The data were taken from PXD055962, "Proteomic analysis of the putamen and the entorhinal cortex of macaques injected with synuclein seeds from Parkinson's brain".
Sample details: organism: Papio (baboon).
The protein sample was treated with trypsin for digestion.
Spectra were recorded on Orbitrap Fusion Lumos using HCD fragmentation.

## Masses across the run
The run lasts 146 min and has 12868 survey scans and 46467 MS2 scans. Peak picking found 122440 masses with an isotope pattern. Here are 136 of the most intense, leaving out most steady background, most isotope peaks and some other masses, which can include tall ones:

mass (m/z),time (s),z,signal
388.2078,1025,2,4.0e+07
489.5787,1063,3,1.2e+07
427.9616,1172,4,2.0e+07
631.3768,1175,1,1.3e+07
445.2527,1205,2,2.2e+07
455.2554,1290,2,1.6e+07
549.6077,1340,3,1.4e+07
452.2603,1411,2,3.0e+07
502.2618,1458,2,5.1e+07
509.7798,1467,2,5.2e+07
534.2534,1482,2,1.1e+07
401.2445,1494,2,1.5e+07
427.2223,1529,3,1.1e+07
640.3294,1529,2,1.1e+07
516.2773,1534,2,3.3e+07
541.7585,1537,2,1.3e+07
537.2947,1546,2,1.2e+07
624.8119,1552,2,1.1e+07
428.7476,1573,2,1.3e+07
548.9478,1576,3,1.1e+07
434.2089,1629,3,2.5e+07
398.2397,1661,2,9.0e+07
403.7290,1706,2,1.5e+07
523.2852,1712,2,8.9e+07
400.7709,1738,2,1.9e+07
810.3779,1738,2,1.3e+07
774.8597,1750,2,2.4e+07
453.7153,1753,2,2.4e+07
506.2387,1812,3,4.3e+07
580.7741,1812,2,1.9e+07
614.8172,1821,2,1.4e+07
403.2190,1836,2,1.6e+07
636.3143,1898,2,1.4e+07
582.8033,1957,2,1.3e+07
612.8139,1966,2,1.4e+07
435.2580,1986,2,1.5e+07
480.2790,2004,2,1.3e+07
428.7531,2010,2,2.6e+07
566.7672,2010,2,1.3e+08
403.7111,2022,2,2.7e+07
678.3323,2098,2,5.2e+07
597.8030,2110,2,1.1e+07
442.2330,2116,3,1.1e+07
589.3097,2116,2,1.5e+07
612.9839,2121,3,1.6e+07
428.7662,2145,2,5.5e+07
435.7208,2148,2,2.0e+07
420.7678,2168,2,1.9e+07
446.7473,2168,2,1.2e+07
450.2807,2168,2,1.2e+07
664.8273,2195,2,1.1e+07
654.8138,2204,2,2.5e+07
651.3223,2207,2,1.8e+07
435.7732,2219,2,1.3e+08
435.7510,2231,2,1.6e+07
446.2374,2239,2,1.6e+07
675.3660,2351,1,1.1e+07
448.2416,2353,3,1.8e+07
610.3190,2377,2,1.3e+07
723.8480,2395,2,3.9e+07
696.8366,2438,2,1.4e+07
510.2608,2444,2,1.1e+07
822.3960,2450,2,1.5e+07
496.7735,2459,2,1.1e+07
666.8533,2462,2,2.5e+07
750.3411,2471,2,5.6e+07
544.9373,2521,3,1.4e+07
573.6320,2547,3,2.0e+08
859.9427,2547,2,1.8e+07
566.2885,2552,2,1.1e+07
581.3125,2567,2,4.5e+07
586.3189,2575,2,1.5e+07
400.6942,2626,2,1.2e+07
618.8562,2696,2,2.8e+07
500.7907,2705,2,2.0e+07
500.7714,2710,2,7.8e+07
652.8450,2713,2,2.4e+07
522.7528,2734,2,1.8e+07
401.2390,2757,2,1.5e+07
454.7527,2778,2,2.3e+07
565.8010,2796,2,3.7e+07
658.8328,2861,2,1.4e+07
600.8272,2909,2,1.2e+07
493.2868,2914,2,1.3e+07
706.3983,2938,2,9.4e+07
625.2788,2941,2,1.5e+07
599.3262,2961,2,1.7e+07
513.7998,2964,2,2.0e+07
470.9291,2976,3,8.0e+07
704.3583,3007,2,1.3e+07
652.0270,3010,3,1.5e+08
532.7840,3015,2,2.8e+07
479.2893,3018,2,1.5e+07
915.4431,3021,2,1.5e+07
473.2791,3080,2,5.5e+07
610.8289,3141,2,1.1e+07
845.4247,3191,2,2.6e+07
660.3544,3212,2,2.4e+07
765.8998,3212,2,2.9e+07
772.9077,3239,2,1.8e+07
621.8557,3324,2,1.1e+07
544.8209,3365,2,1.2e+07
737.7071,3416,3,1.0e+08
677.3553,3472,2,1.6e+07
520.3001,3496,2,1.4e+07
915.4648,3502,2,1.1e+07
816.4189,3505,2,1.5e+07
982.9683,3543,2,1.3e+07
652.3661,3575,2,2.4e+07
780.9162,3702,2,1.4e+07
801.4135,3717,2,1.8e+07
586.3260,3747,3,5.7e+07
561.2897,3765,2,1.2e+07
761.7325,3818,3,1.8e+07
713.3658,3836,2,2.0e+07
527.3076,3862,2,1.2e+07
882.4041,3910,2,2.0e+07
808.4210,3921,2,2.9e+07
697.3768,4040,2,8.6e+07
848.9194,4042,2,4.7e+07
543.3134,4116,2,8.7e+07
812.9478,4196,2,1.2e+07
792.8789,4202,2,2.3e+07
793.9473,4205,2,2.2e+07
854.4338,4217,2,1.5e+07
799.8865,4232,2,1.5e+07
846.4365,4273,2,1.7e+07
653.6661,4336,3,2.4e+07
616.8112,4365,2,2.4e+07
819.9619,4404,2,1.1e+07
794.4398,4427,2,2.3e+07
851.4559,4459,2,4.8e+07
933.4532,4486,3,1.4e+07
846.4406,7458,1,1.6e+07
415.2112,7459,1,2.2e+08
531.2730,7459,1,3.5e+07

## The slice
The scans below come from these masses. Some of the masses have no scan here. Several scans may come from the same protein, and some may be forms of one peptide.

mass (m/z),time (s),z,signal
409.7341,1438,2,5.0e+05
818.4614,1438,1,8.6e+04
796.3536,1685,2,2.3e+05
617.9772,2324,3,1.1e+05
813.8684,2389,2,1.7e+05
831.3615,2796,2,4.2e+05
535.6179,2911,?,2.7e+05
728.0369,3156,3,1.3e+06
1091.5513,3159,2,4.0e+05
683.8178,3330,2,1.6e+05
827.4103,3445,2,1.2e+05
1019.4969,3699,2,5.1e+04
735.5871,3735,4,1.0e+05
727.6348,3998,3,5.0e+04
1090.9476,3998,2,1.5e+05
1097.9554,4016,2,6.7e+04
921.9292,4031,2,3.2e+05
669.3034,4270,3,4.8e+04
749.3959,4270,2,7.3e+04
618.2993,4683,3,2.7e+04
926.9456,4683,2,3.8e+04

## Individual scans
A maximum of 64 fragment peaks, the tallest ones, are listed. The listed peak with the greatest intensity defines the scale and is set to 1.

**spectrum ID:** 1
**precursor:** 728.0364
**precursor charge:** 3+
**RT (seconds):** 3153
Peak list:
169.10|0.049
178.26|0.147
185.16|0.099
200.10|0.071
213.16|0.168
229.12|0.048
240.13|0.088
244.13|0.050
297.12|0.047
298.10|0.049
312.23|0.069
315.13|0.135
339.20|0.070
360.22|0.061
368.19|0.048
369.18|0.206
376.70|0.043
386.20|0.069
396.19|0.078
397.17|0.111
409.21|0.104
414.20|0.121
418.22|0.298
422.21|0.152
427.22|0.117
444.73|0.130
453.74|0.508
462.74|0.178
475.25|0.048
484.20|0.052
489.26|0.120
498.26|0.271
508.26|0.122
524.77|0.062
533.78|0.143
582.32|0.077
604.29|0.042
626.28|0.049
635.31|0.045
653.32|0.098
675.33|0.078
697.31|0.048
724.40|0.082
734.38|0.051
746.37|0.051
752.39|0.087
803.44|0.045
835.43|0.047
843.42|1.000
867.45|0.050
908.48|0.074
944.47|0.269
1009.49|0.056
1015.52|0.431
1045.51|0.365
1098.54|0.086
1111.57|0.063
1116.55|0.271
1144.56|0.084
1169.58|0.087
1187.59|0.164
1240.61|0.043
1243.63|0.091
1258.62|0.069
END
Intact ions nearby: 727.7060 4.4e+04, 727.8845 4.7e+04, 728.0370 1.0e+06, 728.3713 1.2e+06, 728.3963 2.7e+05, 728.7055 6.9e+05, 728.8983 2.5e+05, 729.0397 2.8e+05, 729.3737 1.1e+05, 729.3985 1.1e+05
Peak assignments: 169.10: internal-PA | 200.10: b2 | 240.13: internal-PAA | 244.13: internal-TAA | 297.12: b3-H2O | 298.10: b3-NH3 | 315.13: b3 | 339.20: internal-VPAA | 360.22: y4 | 369.18: internal-PAAE | 386.20: a4 | 396.19: b4-H2O | 397.17: b4-NH3 | 414.20: b4 | 422.21: y9++ | 475.25: y5 | 484.20: internal-PAAED | 604.29: y6 | 635.31: b7-H2O | 653.32: b7 | 675.33: y7 | 724.40: a8 | 734.38: b8-H2O | 746.37: y8 | 752.39: b8 | 835.43: b9-H2O | 843.42: y9 | 944.47: y10 | 1045.51: y11 | 1098.54: y12-H2O | 1116.55: y12 | 1169.58: y13-H2O | 1187.59: y13 | 1240.61: y14-H2O | 1258.62: y14
Top candidate: QADVPAAVTAAAATTPAAEDAAAK
Est. probability: 99%
Protein: Neuromodulin (GAP43, A0A8I5N5I7, Papio anubis)

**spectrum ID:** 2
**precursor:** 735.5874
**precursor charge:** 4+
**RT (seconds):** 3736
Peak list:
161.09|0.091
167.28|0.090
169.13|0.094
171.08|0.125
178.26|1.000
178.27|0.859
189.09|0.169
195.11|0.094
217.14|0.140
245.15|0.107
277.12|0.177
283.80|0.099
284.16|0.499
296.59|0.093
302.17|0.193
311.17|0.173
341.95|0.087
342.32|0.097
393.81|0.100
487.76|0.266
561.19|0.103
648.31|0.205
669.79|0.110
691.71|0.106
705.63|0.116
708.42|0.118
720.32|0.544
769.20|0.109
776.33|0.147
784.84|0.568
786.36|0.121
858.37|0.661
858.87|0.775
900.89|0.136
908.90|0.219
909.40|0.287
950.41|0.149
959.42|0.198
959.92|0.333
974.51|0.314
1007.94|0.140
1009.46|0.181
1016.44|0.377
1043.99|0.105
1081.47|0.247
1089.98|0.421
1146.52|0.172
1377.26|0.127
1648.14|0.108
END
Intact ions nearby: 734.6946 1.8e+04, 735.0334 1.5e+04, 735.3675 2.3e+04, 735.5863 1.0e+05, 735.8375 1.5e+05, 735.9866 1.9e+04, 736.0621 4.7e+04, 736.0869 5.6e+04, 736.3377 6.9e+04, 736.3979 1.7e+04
Peak assignments: 161.09: a2 | 171.08: b2-H2O | 189.09: b2 | 277.12: internal-FE | 284.16: b3-H2O | 302.17: b3 | 669.79: y11++ | 720.32: y12++ | 776.33: y13-NH3++ | 784.84: y13++ | 858.37: y14++ | 858.87: y14++ M+1 | 908.90: y15++ | 909.40: y15++ M+1 | 950.41: y16-H2O++ | 959.42: y16++ | 959.92: y16++ M+1 | 1007.94: y17-NH3++ | 1009.46: y8 | 1016.44: y17++ | 1081.47: y18-NH3++ | 1089.98: y18++ | 1146.52: b20++
Top candidate: STLMNTLFNTTFETEEASHHE(+14.02)AC(+57.02)VR
Est. probability: 80%
Also possible: STLMNTLFNTTFETEEASHHEAC(+57.02)VR(+14.02), 5%
Same sequence; the site is what is uncertain.
Protein: Septin (SEPTIN8, A0A2I3MU48, Papio anubis)

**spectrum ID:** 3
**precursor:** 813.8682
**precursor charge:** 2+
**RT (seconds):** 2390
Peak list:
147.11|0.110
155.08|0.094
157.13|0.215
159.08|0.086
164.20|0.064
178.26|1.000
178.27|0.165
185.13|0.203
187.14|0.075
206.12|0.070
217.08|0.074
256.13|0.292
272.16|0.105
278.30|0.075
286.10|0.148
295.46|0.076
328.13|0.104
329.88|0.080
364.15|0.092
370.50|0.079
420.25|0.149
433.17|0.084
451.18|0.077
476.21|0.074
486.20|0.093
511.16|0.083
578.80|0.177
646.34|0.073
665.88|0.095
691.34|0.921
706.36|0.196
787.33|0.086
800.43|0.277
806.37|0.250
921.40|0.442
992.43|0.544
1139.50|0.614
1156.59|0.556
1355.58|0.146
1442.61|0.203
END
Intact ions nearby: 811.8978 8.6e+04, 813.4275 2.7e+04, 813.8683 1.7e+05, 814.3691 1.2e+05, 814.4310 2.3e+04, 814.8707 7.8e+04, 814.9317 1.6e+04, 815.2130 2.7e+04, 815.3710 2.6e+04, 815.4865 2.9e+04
Peak assignments: 147.11: y1 | 157.13: a2 | 159.08: internal-AS | 185.13: b2 | 217.08: internal-SE | 272.16: b3 | 364.15: internal-SEF | 420.25: y4 | 451.18: internal-SSEF | 691.34: y6 | 806.37: y7 | 921.40: y8 | 992.43: y9 | 1139.50: y10 | 1355.58: y12 | 1442.61: y13
Top candidate: IASSEFADDPC(+71.04)SSVK
Est. probability: 75%
Protein: Catenin alpha-2 (CTNNA2, A0A2I3M703, Papio anubis), if the peptide is right

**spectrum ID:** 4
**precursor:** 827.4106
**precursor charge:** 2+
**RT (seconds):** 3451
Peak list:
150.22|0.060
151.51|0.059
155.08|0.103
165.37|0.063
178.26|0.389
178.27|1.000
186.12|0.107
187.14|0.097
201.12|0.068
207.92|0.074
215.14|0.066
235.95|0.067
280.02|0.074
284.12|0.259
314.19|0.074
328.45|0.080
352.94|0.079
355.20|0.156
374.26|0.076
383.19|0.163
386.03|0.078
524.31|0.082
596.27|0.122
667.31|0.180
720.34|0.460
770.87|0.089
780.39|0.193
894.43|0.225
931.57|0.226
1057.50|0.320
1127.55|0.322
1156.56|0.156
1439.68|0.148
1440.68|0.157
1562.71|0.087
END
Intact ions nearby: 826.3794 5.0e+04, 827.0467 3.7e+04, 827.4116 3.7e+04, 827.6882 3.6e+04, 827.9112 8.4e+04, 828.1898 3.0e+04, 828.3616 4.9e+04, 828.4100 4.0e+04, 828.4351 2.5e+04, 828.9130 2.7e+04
Peak assignments: 187.14: a2 | 215.14: b2 | 284.12: internal-PGE | 383.19: internal-PGEV | 596.27: y5 | 667.31: y6 | 720.34: y13++ | 770.87: y14++ | 780.39: y7 | 894.43: y8 | 1057.50: y9 | 1156.56: y10 | 1439.68: y13 | 1440.68: y13 M+1
Top candidate: LTPGEVYNLATC(+57.02)STK
Est. probability: 99%
Protein: Neuronal pentraxin 1 (NPTX1, A0A8I5R531, Papio anubis)

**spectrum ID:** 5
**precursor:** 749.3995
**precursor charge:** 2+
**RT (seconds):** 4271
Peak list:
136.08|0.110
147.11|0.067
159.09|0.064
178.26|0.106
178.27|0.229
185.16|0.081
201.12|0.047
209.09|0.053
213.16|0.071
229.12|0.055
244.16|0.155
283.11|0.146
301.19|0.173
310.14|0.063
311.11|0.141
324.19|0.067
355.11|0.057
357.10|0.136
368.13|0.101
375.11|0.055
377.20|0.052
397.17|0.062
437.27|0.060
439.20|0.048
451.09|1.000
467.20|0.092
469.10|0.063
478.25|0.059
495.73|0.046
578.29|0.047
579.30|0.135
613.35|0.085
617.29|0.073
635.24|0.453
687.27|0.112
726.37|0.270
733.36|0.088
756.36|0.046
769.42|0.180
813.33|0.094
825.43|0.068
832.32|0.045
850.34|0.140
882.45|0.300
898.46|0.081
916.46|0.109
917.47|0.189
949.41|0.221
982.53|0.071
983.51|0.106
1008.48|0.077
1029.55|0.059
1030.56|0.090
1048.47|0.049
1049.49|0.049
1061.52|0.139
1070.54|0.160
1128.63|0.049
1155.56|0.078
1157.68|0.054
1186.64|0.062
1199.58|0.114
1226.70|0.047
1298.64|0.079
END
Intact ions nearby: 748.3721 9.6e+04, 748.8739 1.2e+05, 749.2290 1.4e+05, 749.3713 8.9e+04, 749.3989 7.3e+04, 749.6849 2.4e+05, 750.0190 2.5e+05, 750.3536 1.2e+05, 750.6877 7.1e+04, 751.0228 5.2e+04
Peak assignments: 136.08: imm. Y | 147.11: y1 | 244.16: y2 | 324.19: b3 | 437.27: b4 | 579.30: y10-NH3++ | 769.42: y7 | 898.46: y8 | 1061.52: y9
Top candidate: (-17.03)-QVLLYEPQVNSPK
Est. probability: 90%
Protein: Cullin-5 (CUL5, A0A096N6I1, Papio anubis)
Probably co-isolated: WGDAGAEYVVESTGVFTTTEK [z=3] - 377.20: y3 | 478.25: y4 | 687.27: b7 | 726.37: y6 | 825.43: y7 | 850.34: b8 | 882.45: y8 | 949.41: b9 | 1048.47: b10 | 1070.54: y10 | 1199.58: y11 | 1298.64: y12

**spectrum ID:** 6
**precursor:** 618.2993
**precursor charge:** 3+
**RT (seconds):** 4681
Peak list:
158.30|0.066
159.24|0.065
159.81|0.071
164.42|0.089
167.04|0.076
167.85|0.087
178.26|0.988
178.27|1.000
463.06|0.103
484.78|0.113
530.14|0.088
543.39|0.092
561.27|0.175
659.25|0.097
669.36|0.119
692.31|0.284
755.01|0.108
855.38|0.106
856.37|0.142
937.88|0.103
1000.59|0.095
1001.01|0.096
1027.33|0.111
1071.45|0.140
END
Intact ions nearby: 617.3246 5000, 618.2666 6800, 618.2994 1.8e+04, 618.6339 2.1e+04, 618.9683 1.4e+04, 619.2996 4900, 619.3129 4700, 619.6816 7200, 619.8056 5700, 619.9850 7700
Peak assignments: 561.27: y5 | 669.36: b6 | 692.31: y6 | 855.38: y7 | 1071.45: y9
Top candidate: QALQDLLSEYMNNTGR
Est. probability: 90%
Protein: Catenin alpha-2 (CTNNA2, A0A2I3M703, Papio anubis)

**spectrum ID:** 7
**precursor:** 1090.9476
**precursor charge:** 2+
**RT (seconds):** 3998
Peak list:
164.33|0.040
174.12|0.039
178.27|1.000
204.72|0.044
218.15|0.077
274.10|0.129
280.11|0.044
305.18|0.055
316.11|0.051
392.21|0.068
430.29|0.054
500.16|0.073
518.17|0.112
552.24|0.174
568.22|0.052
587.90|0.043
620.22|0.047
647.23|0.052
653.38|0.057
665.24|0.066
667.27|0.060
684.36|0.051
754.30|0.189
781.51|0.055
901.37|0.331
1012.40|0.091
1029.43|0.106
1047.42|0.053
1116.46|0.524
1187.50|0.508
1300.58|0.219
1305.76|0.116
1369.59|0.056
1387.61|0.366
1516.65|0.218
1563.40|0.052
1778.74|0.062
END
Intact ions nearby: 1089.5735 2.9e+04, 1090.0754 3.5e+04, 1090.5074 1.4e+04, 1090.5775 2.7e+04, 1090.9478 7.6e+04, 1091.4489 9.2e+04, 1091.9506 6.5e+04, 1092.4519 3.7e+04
Peak assignments: 218.15: y2 | 274.10: b3 | 305.18: y3 | 316.11: internal-GEE | 392.21: y4 | 500.16: b5-H2O | 518.17: b5 | 552.24: y5 | 647.23: b6-H2O | 665.24: b6 | 667.27: y6 | 754.30: y7 | 901.37: y8 | 1012.40: y9-NH3 | 1029.43: y9 | 1116.46: y10 | 1187.50: y11 | 1300.58: y12 | 1369.59: y13-H2O | 1387.61: y13 | 1516.65: y14 | 1778.74: y16
Top candidate: SGEEDFESLASQFSDC(+57.02)SSAK
Est. probability: 99%
Protein: Peptidyl-prolyl cis-trans isomerase (PIN1, A0A0A0MWZ5, Papio anubis)

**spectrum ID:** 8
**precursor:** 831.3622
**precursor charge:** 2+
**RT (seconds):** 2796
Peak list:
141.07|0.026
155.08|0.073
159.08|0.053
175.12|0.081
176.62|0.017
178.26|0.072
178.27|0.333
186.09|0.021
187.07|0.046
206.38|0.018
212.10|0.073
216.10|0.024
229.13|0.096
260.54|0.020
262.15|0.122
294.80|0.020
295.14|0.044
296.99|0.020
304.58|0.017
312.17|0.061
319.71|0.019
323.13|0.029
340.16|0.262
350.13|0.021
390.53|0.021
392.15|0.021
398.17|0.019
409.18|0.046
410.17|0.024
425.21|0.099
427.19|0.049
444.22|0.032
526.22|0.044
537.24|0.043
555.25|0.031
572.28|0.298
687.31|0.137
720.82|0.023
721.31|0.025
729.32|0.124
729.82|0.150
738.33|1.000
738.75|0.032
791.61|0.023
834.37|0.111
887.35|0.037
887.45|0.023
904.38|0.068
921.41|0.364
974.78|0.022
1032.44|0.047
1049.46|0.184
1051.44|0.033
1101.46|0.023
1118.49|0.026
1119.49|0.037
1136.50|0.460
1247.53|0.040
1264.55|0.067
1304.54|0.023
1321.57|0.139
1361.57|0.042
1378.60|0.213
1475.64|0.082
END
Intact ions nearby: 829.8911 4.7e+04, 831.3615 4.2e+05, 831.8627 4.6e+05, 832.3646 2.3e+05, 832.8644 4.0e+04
Peak assignments: 155.08: internal-PG | 159.08: a2 | 175.12: y1 | 186.09: internal-GQ | 187.07: b2 | 212.10: internal-PGG | 216.10: internal-QS | 262.15: y2 | 323.13: b4-H2O | 340.16: internal-PGGQ | 350.13: internal-SFD | 398.17: b5 | 425.21: y3 | 427.19: internal-PGGQS | 526.22: b6 | 555.25: y4-NH3 | 572.28: y4 | 687.31: y5 | 729.32: y13-H2O++ | 729.82: y13-NH3++ | 738.33: y13++ | 834.37: y6 | 904.38: y7-NH3 | 921.41: y7 | 1032.44: y8-NH3 | 1049.46: y8 | 1118.49: y9-H2O | 1136.50: y9 | 1247.53: y10-NH3 | 1264.55: y10 | 1304.54: y11-NH3 | 1321.57: y11 | 1361.57: y12-NH3 | 1378.60: y12 | 1475.64: y13
Top candidate: GEPGGQSQSFDFYSR
Est. probability: 99%
Protein: Phenazine biosynthesis-like domain-containing protein (PBLD, A0A096P534, Papio anubis)

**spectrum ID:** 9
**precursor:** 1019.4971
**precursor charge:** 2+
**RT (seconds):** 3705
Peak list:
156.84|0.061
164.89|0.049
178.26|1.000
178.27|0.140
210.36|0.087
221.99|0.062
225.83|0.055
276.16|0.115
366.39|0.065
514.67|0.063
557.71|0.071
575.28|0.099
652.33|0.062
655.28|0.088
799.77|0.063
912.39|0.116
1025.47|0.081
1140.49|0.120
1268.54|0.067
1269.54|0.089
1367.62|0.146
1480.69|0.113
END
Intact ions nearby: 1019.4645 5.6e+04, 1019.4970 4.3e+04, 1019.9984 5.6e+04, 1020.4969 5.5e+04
Peak assignments: 276.16: y2 | 575.28: y5 | 912.39: y7 | 1025.47: y8 | 1140.49: y9 | 1268.54: y10 | 1269.54: y10 M+1 | 1367.62: y11 | 1480.69: y12
Top candidate: TAIGNTLVQDIC(+71.04)YSPDTR
Est. probability: 40%
Protein: Phenazine biosynthesis-like domain-containing protein (PBLD, A0A096P534, Papio anubis), if the peptide is right

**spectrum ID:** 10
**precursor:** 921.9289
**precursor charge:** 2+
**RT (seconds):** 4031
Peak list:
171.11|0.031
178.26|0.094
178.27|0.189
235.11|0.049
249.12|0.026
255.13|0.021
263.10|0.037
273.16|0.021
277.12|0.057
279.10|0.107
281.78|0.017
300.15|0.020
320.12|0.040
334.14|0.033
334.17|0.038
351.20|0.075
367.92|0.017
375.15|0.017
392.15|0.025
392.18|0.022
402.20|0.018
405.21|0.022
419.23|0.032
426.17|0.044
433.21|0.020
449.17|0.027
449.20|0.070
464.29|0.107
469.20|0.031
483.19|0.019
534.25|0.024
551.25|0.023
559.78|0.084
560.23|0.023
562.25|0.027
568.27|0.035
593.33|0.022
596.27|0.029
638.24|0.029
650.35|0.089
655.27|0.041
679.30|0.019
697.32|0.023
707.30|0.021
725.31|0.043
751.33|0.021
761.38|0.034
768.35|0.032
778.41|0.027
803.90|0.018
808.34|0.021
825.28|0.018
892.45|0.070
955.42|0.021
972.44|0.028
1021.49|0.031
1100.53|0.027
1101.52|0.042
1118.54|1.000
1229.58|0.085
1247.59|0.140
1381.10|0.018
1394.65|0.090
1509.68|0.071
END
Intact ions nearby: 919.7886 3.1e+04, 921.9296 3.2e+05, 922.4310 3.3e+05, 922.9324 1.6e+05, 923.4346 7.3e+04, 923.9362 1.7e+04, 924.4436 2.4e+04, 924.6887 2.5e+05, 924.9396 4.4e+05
Peak assignments: 171.11: b2 | 235.11: internal-DF-CO | 249.12: internal-FE-CO | 263.10: internal-DF | 277.12: internal-FE | 279.10: internal-YD | 300.15: internal-GEL | 334.17: b3 | 351.20: y3 | 392.15: internal-DFE | 392.18: internal-LYD | 426.17: internal-YDF | 449.20: b4 | 464.29: y4 | 469.20: internal-PENQ | 559.78: y10++ | 568.27: a5 | 593.33: y5 | 596.27: b5 | 650.35: y6 | 655.27: internal-PENQGE | 697.32: a6 | 707.30: b6-H2O | 725.31: b6 | 761.38: y7-NH3 | 778.41: y7 | 892.45: y8 | 1021.49: y9 | 1100.53: y10-H2O | 1101.52: y10-NH3 | 1118.54: y10 | 1229.58: y11-H2O | 1247.59: y11 | 1394.65: y12 | 1509.68: y13
Top candidate: GLYDFEPENQGELGFK
Est. probability: 99%
Protein: SH3 domain containing GRB2 like 3, endophilin A3 (SH3GL3, A0A2I3N7A0, Papio anubis)

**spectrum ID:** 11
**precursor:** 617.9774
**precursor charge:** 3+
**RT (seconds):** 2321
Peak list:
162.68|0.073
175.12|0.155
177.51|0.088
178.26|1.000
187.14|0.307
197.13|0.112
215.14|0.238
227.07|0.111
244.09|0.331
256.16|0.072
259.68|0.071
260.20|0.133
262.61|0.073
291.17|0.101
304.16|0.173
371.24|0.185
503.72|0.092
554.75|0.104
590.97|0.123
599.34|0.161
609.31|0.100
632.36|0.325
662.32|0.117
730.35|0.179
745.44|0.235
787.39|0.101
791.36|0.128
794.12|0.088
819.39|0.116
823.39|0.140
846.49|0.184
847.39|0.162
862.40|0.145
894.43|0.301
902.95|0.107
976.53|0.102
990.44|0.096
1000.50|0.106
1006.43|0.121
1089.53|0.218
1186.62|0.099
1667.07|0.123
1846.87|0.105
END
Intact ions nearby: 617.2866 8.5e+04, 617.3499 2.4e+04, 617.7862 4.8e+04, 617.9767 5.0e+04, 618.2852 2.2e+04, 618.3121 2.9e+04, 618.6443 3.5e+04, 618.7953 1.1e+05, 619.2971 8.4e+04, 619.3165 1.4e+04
Peak assignments: 187.14: a2 | 197.13: b2-H2O | 215.14: b2 | 371.24: b3 | 503.72: b8++ | 632.36: y6 | 730.35: b6 | 745.44: y7 | 787.39: y14-CH4SO++ | 819.39: y14++ | 846.49: y8 | 1006.43: b8
Top candidate: TIRPM(+15.99)DM(+15.99)ETIEASVVK
Est. probability: 90%
Protein: Pyruvate dehydrogenase E1 component subunit beta (PDHB, A0A2I3MKY6, Papio anubis)

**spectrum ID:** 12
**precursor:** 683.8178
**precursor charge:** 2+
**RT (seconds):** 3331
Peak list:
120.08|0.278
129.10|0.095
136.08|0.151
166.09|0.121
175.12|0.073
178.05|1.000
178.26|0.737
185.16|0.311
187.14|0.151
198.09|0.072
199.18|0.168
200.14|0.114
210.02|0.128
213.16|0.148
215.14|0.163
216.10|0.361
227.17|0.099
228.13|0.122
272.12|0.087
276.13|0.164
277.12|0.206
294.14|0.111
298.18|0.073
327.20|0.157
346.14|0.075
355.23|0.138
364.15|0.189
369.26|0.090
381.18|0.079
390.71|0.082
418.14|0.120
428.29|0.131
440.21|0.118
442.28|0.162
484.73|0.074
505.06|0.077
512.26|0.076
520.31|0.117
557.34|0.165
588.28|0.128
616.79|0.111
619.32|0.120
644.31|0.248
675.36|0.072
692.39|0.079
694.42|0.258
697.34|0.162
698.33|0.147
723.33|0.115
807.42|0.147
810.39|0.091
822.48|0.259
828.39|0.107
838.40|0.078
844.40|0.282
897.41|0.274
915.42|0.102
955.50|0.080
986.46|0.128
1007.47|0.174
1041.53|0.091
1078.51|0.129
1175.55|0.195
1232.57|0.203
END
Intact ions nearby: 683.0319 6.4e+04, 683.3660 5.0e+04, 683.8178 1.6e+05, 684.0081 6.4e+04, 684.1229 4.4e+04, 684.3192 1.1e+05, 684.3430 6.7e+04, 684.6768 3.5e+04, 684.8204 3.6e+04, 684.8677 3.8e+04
Peak assignments: none
Top candidate: no reliable match

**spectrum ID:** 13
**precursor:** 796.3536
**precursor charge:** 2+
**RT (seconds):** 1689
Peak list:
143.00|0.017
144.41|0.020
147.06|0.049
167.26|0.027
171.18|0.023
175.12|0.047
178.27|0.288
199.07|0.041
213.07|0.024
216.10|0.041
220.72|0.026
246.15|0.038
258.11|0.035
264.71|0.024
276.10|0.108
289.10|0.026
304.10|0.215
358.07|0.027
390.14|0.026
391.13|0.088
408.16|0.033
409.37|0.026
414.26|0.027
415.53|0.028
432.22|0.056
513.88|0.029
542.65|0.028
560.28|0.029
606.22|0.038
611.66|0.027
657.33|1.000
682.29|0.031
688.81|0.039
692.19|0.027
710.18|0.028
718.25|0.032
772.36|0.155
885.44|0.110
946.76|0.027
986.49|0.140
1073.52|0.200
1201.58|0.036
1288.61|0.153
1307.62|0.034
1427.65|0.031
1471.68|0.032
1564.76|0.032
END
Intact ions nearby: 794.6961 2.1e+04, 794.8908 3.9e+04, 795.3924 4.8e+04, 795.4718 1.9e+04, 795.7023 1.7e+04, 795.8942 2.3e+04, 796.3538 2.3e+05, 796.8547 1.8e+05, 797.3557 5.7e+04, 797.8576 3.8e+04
Peak assignments: 175.12: y1 | 216.10: internal-SQ | 246.15: y2 | 258.11: internal-AGE | 276.10: a2 | 304.10: b2 | 391.13: b3 | 432.22: y4 | 560.28: y6 | 606.22: b5 | 657.33: y7 | 772.36: y8 | 885.44: y9 | 986.49: y10 | 1073.52: y11 | 1201.58: y12 | 1288.61: y13
Top candidate: C(+57.02)E(+14.02)SQSTLDPGAGEAR
Est. probability: 90%
Protein: Neuronal pentraxin 1 (NPTX1, A0A8I5R531, Papio anubis)

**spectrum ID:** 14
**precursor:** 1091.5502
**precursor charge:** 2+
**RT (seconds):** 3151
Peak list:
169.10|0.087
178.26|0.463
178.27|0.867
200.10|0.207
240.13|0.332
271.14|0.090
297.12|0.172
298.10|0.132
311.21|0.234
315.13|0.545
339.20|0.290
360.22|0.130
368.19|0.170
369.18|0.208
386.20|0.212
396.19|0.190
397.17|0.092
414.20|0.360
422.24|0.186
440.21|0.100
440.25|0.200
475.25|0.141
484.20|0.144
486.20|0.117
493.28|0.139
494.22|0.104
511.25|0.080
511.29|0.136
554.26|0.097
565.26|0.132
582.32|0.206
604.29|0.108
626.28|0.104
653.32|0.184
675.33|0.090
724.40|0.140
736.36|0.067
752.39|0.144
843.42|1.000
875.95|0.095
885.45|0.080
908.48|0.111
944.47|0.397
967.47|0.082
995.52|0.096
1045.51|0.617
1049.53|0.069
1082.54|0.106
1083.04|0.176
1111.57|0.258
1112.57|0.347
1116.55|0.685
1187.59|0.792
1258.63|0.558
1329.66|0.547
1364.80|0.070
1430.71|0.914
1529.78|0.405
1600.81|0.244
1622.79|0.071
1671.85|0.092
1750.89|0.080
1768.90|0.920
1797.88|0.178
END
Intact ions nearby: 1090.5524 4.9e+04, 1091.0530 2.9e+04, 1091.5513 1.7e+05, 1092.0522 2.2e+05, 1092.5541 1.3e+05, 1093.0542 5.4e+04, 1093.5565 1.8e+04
The same neutral mass as scan 1, at another charge and at about the same time. Recurring here: that scan's y6, y7, y9, y10, y11, y12, y13 and y14.
Peak assignments: 169.10: internal-PA | 200.10: b2 | 240.13: internal-PAA | 297.12: b3-H2O | 298.10: b3-NH3 | 315.13: b3 | 339.20: internal-VPAA | 360.22: y4 | 369.18: internal-PAAE | 386.20: a4 | 396.19: b4-H2O | 397.17: b4-NH3 | 414.20: b4 | 440.25: internal-PAAVT | 475.25: y5 | 484.20: internal-PAAED | 494.22: b5-NH3 | 511.25: b5 | 511.29: internal-PAAVTA | 565.26: b6-NH3 | 604.29: y6 | 653.32: b7 | 675.33: y7 | 724.40: a8 | 752.39: b8 | 843.42: y9 | 875.95: y20-H2O++ | 944.47: y10 | 995.52: b11 | 1045.51: y11 | 1049.53: b12-NH3 | 1082.54: parent-H2O++ | 1083.04: parent-NH3++ | 1116.55: y12 | 1187.59: y13 | 1258.63: y14 | 1329.66: y15 | 1430.71: y16 | 1529.78: y17 | 1600.81: y18 | 1671.85: y19 | 1750.89: y20-H2O | 1768.90: y20
Top candidate: QADVPAAVTAAAATTPAAEDAAAK
Est. probability: 99%
Protein: Neuromodulin (GAP43, A0A8I5N5I7, Papio anubis)

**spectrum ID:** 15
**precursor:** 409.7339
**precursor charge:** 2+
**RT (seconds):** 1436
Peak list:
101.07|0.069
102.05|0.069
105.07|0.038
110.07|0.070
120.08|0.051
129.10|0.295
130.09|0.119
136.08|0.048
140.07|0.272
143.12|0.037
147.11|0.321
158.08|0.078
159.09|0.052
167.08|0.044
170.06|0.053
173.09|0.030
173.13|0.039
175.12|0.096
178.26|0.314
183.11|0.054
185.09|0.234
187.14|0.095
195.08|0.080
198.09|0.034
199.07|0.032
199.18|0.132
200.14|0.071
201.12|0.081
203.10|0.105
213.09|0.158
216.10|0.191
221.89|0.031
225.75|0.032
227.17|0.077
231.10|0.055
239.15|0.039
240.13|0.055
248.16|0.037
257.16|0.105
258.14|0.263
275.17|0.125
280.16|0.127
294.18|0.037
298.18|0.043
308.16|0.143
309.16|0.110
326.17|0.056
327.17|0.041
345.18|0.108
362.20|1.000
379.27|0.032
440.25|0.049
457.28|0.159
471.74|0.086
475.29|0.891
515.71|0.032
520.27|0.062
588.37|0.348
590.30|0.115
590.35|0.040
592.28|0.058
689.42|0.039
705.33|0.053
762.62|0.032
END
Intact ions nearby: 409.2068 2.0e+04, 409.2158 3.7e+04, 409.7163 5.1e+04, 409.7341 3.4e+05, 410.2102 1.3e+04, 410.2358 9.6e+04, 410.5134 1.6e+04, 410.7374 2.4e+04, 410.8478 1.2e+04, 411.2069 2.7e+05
Peak assignments: 101.07: imm. Q | 102.05: a1 | 129.10: y1-H2O | 130.09: y1-NH3 | 147.11: y1 | 173.13: internal-LS-CO | 183.11: internal-LS-H2O | 198.09: internal-SQ-H2O | 199.18: internal-IL-CO | 201.12: internal-LS | 203.10: a2 | 213.09: b2-H2O | 216.10: internal-SQ | 227.17: internal-IL | 231.10: b2 | 257.16: y2-H2O | 258.14: y2-NH3 | 275.17: y2 | 326.17: b3-H2O | 345.18: y3-NH3 | 362.20: y3 | 457.28: y4-H2O | 475.29: y4 | 588.37: y5 | 689.42: y6
Top candidate: ETILSQK
Est. probability: 98%
Protein: Neuronal pentraxin 1 (NPTX1, A0A8I5R531, Papio anubis)

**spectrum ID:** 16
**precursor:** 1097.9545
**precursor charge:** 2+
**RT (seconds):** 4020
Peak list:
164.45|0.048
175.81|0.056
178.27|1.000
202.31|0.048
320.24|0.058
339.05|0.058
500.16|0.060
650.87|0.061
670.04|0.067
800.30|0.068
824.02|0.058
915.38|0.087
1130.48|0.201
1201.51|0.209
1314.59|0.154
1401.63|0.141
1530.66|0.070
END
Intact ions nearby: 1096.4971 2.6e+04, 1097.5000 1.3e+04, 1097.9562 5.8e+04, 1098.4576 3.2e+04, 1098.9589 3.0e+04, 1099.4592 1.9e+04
Peak assignments: none
Top candidate: unassigned

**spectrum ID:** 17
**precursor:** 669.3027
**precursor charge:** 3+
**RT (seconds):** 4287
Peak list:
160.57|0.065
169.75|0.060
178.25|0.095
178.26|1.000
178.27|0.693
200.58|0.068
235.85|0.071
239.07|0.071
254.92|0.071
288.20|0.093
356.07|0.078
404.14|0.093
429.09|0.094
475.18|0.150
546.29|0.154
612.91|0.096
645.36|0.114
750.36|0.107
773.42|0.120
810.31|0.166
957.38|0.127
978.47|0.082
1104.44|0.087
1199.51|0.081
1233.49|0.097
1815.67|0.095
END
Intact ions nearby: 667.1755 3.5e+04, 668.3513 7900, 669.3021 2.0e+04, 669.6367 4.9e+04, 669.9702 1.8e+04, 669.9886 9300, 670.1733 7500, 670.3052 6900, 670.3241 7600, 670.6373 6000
Peak assignments: 288.20: y2 | 546.29: y4 | 645.36: y5 | 773.42: y6 | 810.31: b6 | 957.38: b7 | 1104.44: b8 | 1233.49: b9
Top candidate: DRFM(+15.99)DEFFEQVEEIR
Est. probability: 99%
Protein: Syntaxin-1A (STX1A, A0A096MXE1, Papio anubis)

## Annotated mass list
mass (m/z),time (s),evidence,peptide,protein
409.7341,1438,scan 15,ETILSQK,NPTX1
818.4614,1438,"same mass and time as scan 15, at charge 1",ETILSQK,NPTX1
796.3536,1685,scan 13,C(+57.02)E(+14.02)SQSTLDPGAGEAR,NPTX1
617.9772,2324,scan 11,TIRPM(+15.99)DM(+15.99)ETIEASVVK,PDHB
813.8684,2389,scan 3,IASSEFADDPC(+71.04)SSVK (uncertain),"CTNNA2, if the peptide is right"
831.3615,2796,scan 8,GEPGGQSQSFDFYSR,PBLD
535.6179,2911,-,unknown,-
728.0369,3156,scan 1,QADVPAAVTAAAATTPAAEDAAAK,GAP43
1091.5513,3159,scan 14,QADVPAAVTAAAATTPAAEDAAAK,GAP43
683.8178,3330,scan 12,unknown,-
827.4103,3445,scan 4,LTPGEVYNLATC(+57.02)STK,NPTX1
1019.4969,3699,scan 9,TAIGNTLVQDIC(+71.04)YSPDTR (only a guess),"PBLD, if the peptide is right"
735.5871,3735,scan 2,STLMNTLFNTTFETEEASHHE(+14.02)AC(+57.02)VR (site uncertain),SEPTIN8
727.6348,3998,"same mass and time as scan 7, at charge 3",SGEEDFESLASQFSDC(+57.02)SSAK,PIN1
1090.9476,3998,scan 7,SGEEDFESLASQFSDC(+57.02)SSAK,PIN1
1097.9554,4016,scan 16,unknown,-
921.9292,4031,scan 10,GLYDFEPENQGELGFK,SH3GL3
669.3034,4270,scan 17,DRFM(+15.99)DEFFEQVEEIR,STX1A
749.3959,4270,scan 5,(-17.03)-QVLLYEPQVNSPK,CUL5
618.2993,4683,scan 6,QALQDLLSEYMNNTGR,CTNNA2
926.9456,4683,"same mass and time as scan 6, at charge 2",QALQDLLSEYMNNTGR,CTNNA2

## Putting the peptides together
- Scans 4, 13 and 15: 3 peptides of Neuronal pentraxin 1 (NPTX1, A0A8I5R531, Papio anubis). These scans cover residues 70-76, 89-103 and 386-400 of its 432 residues.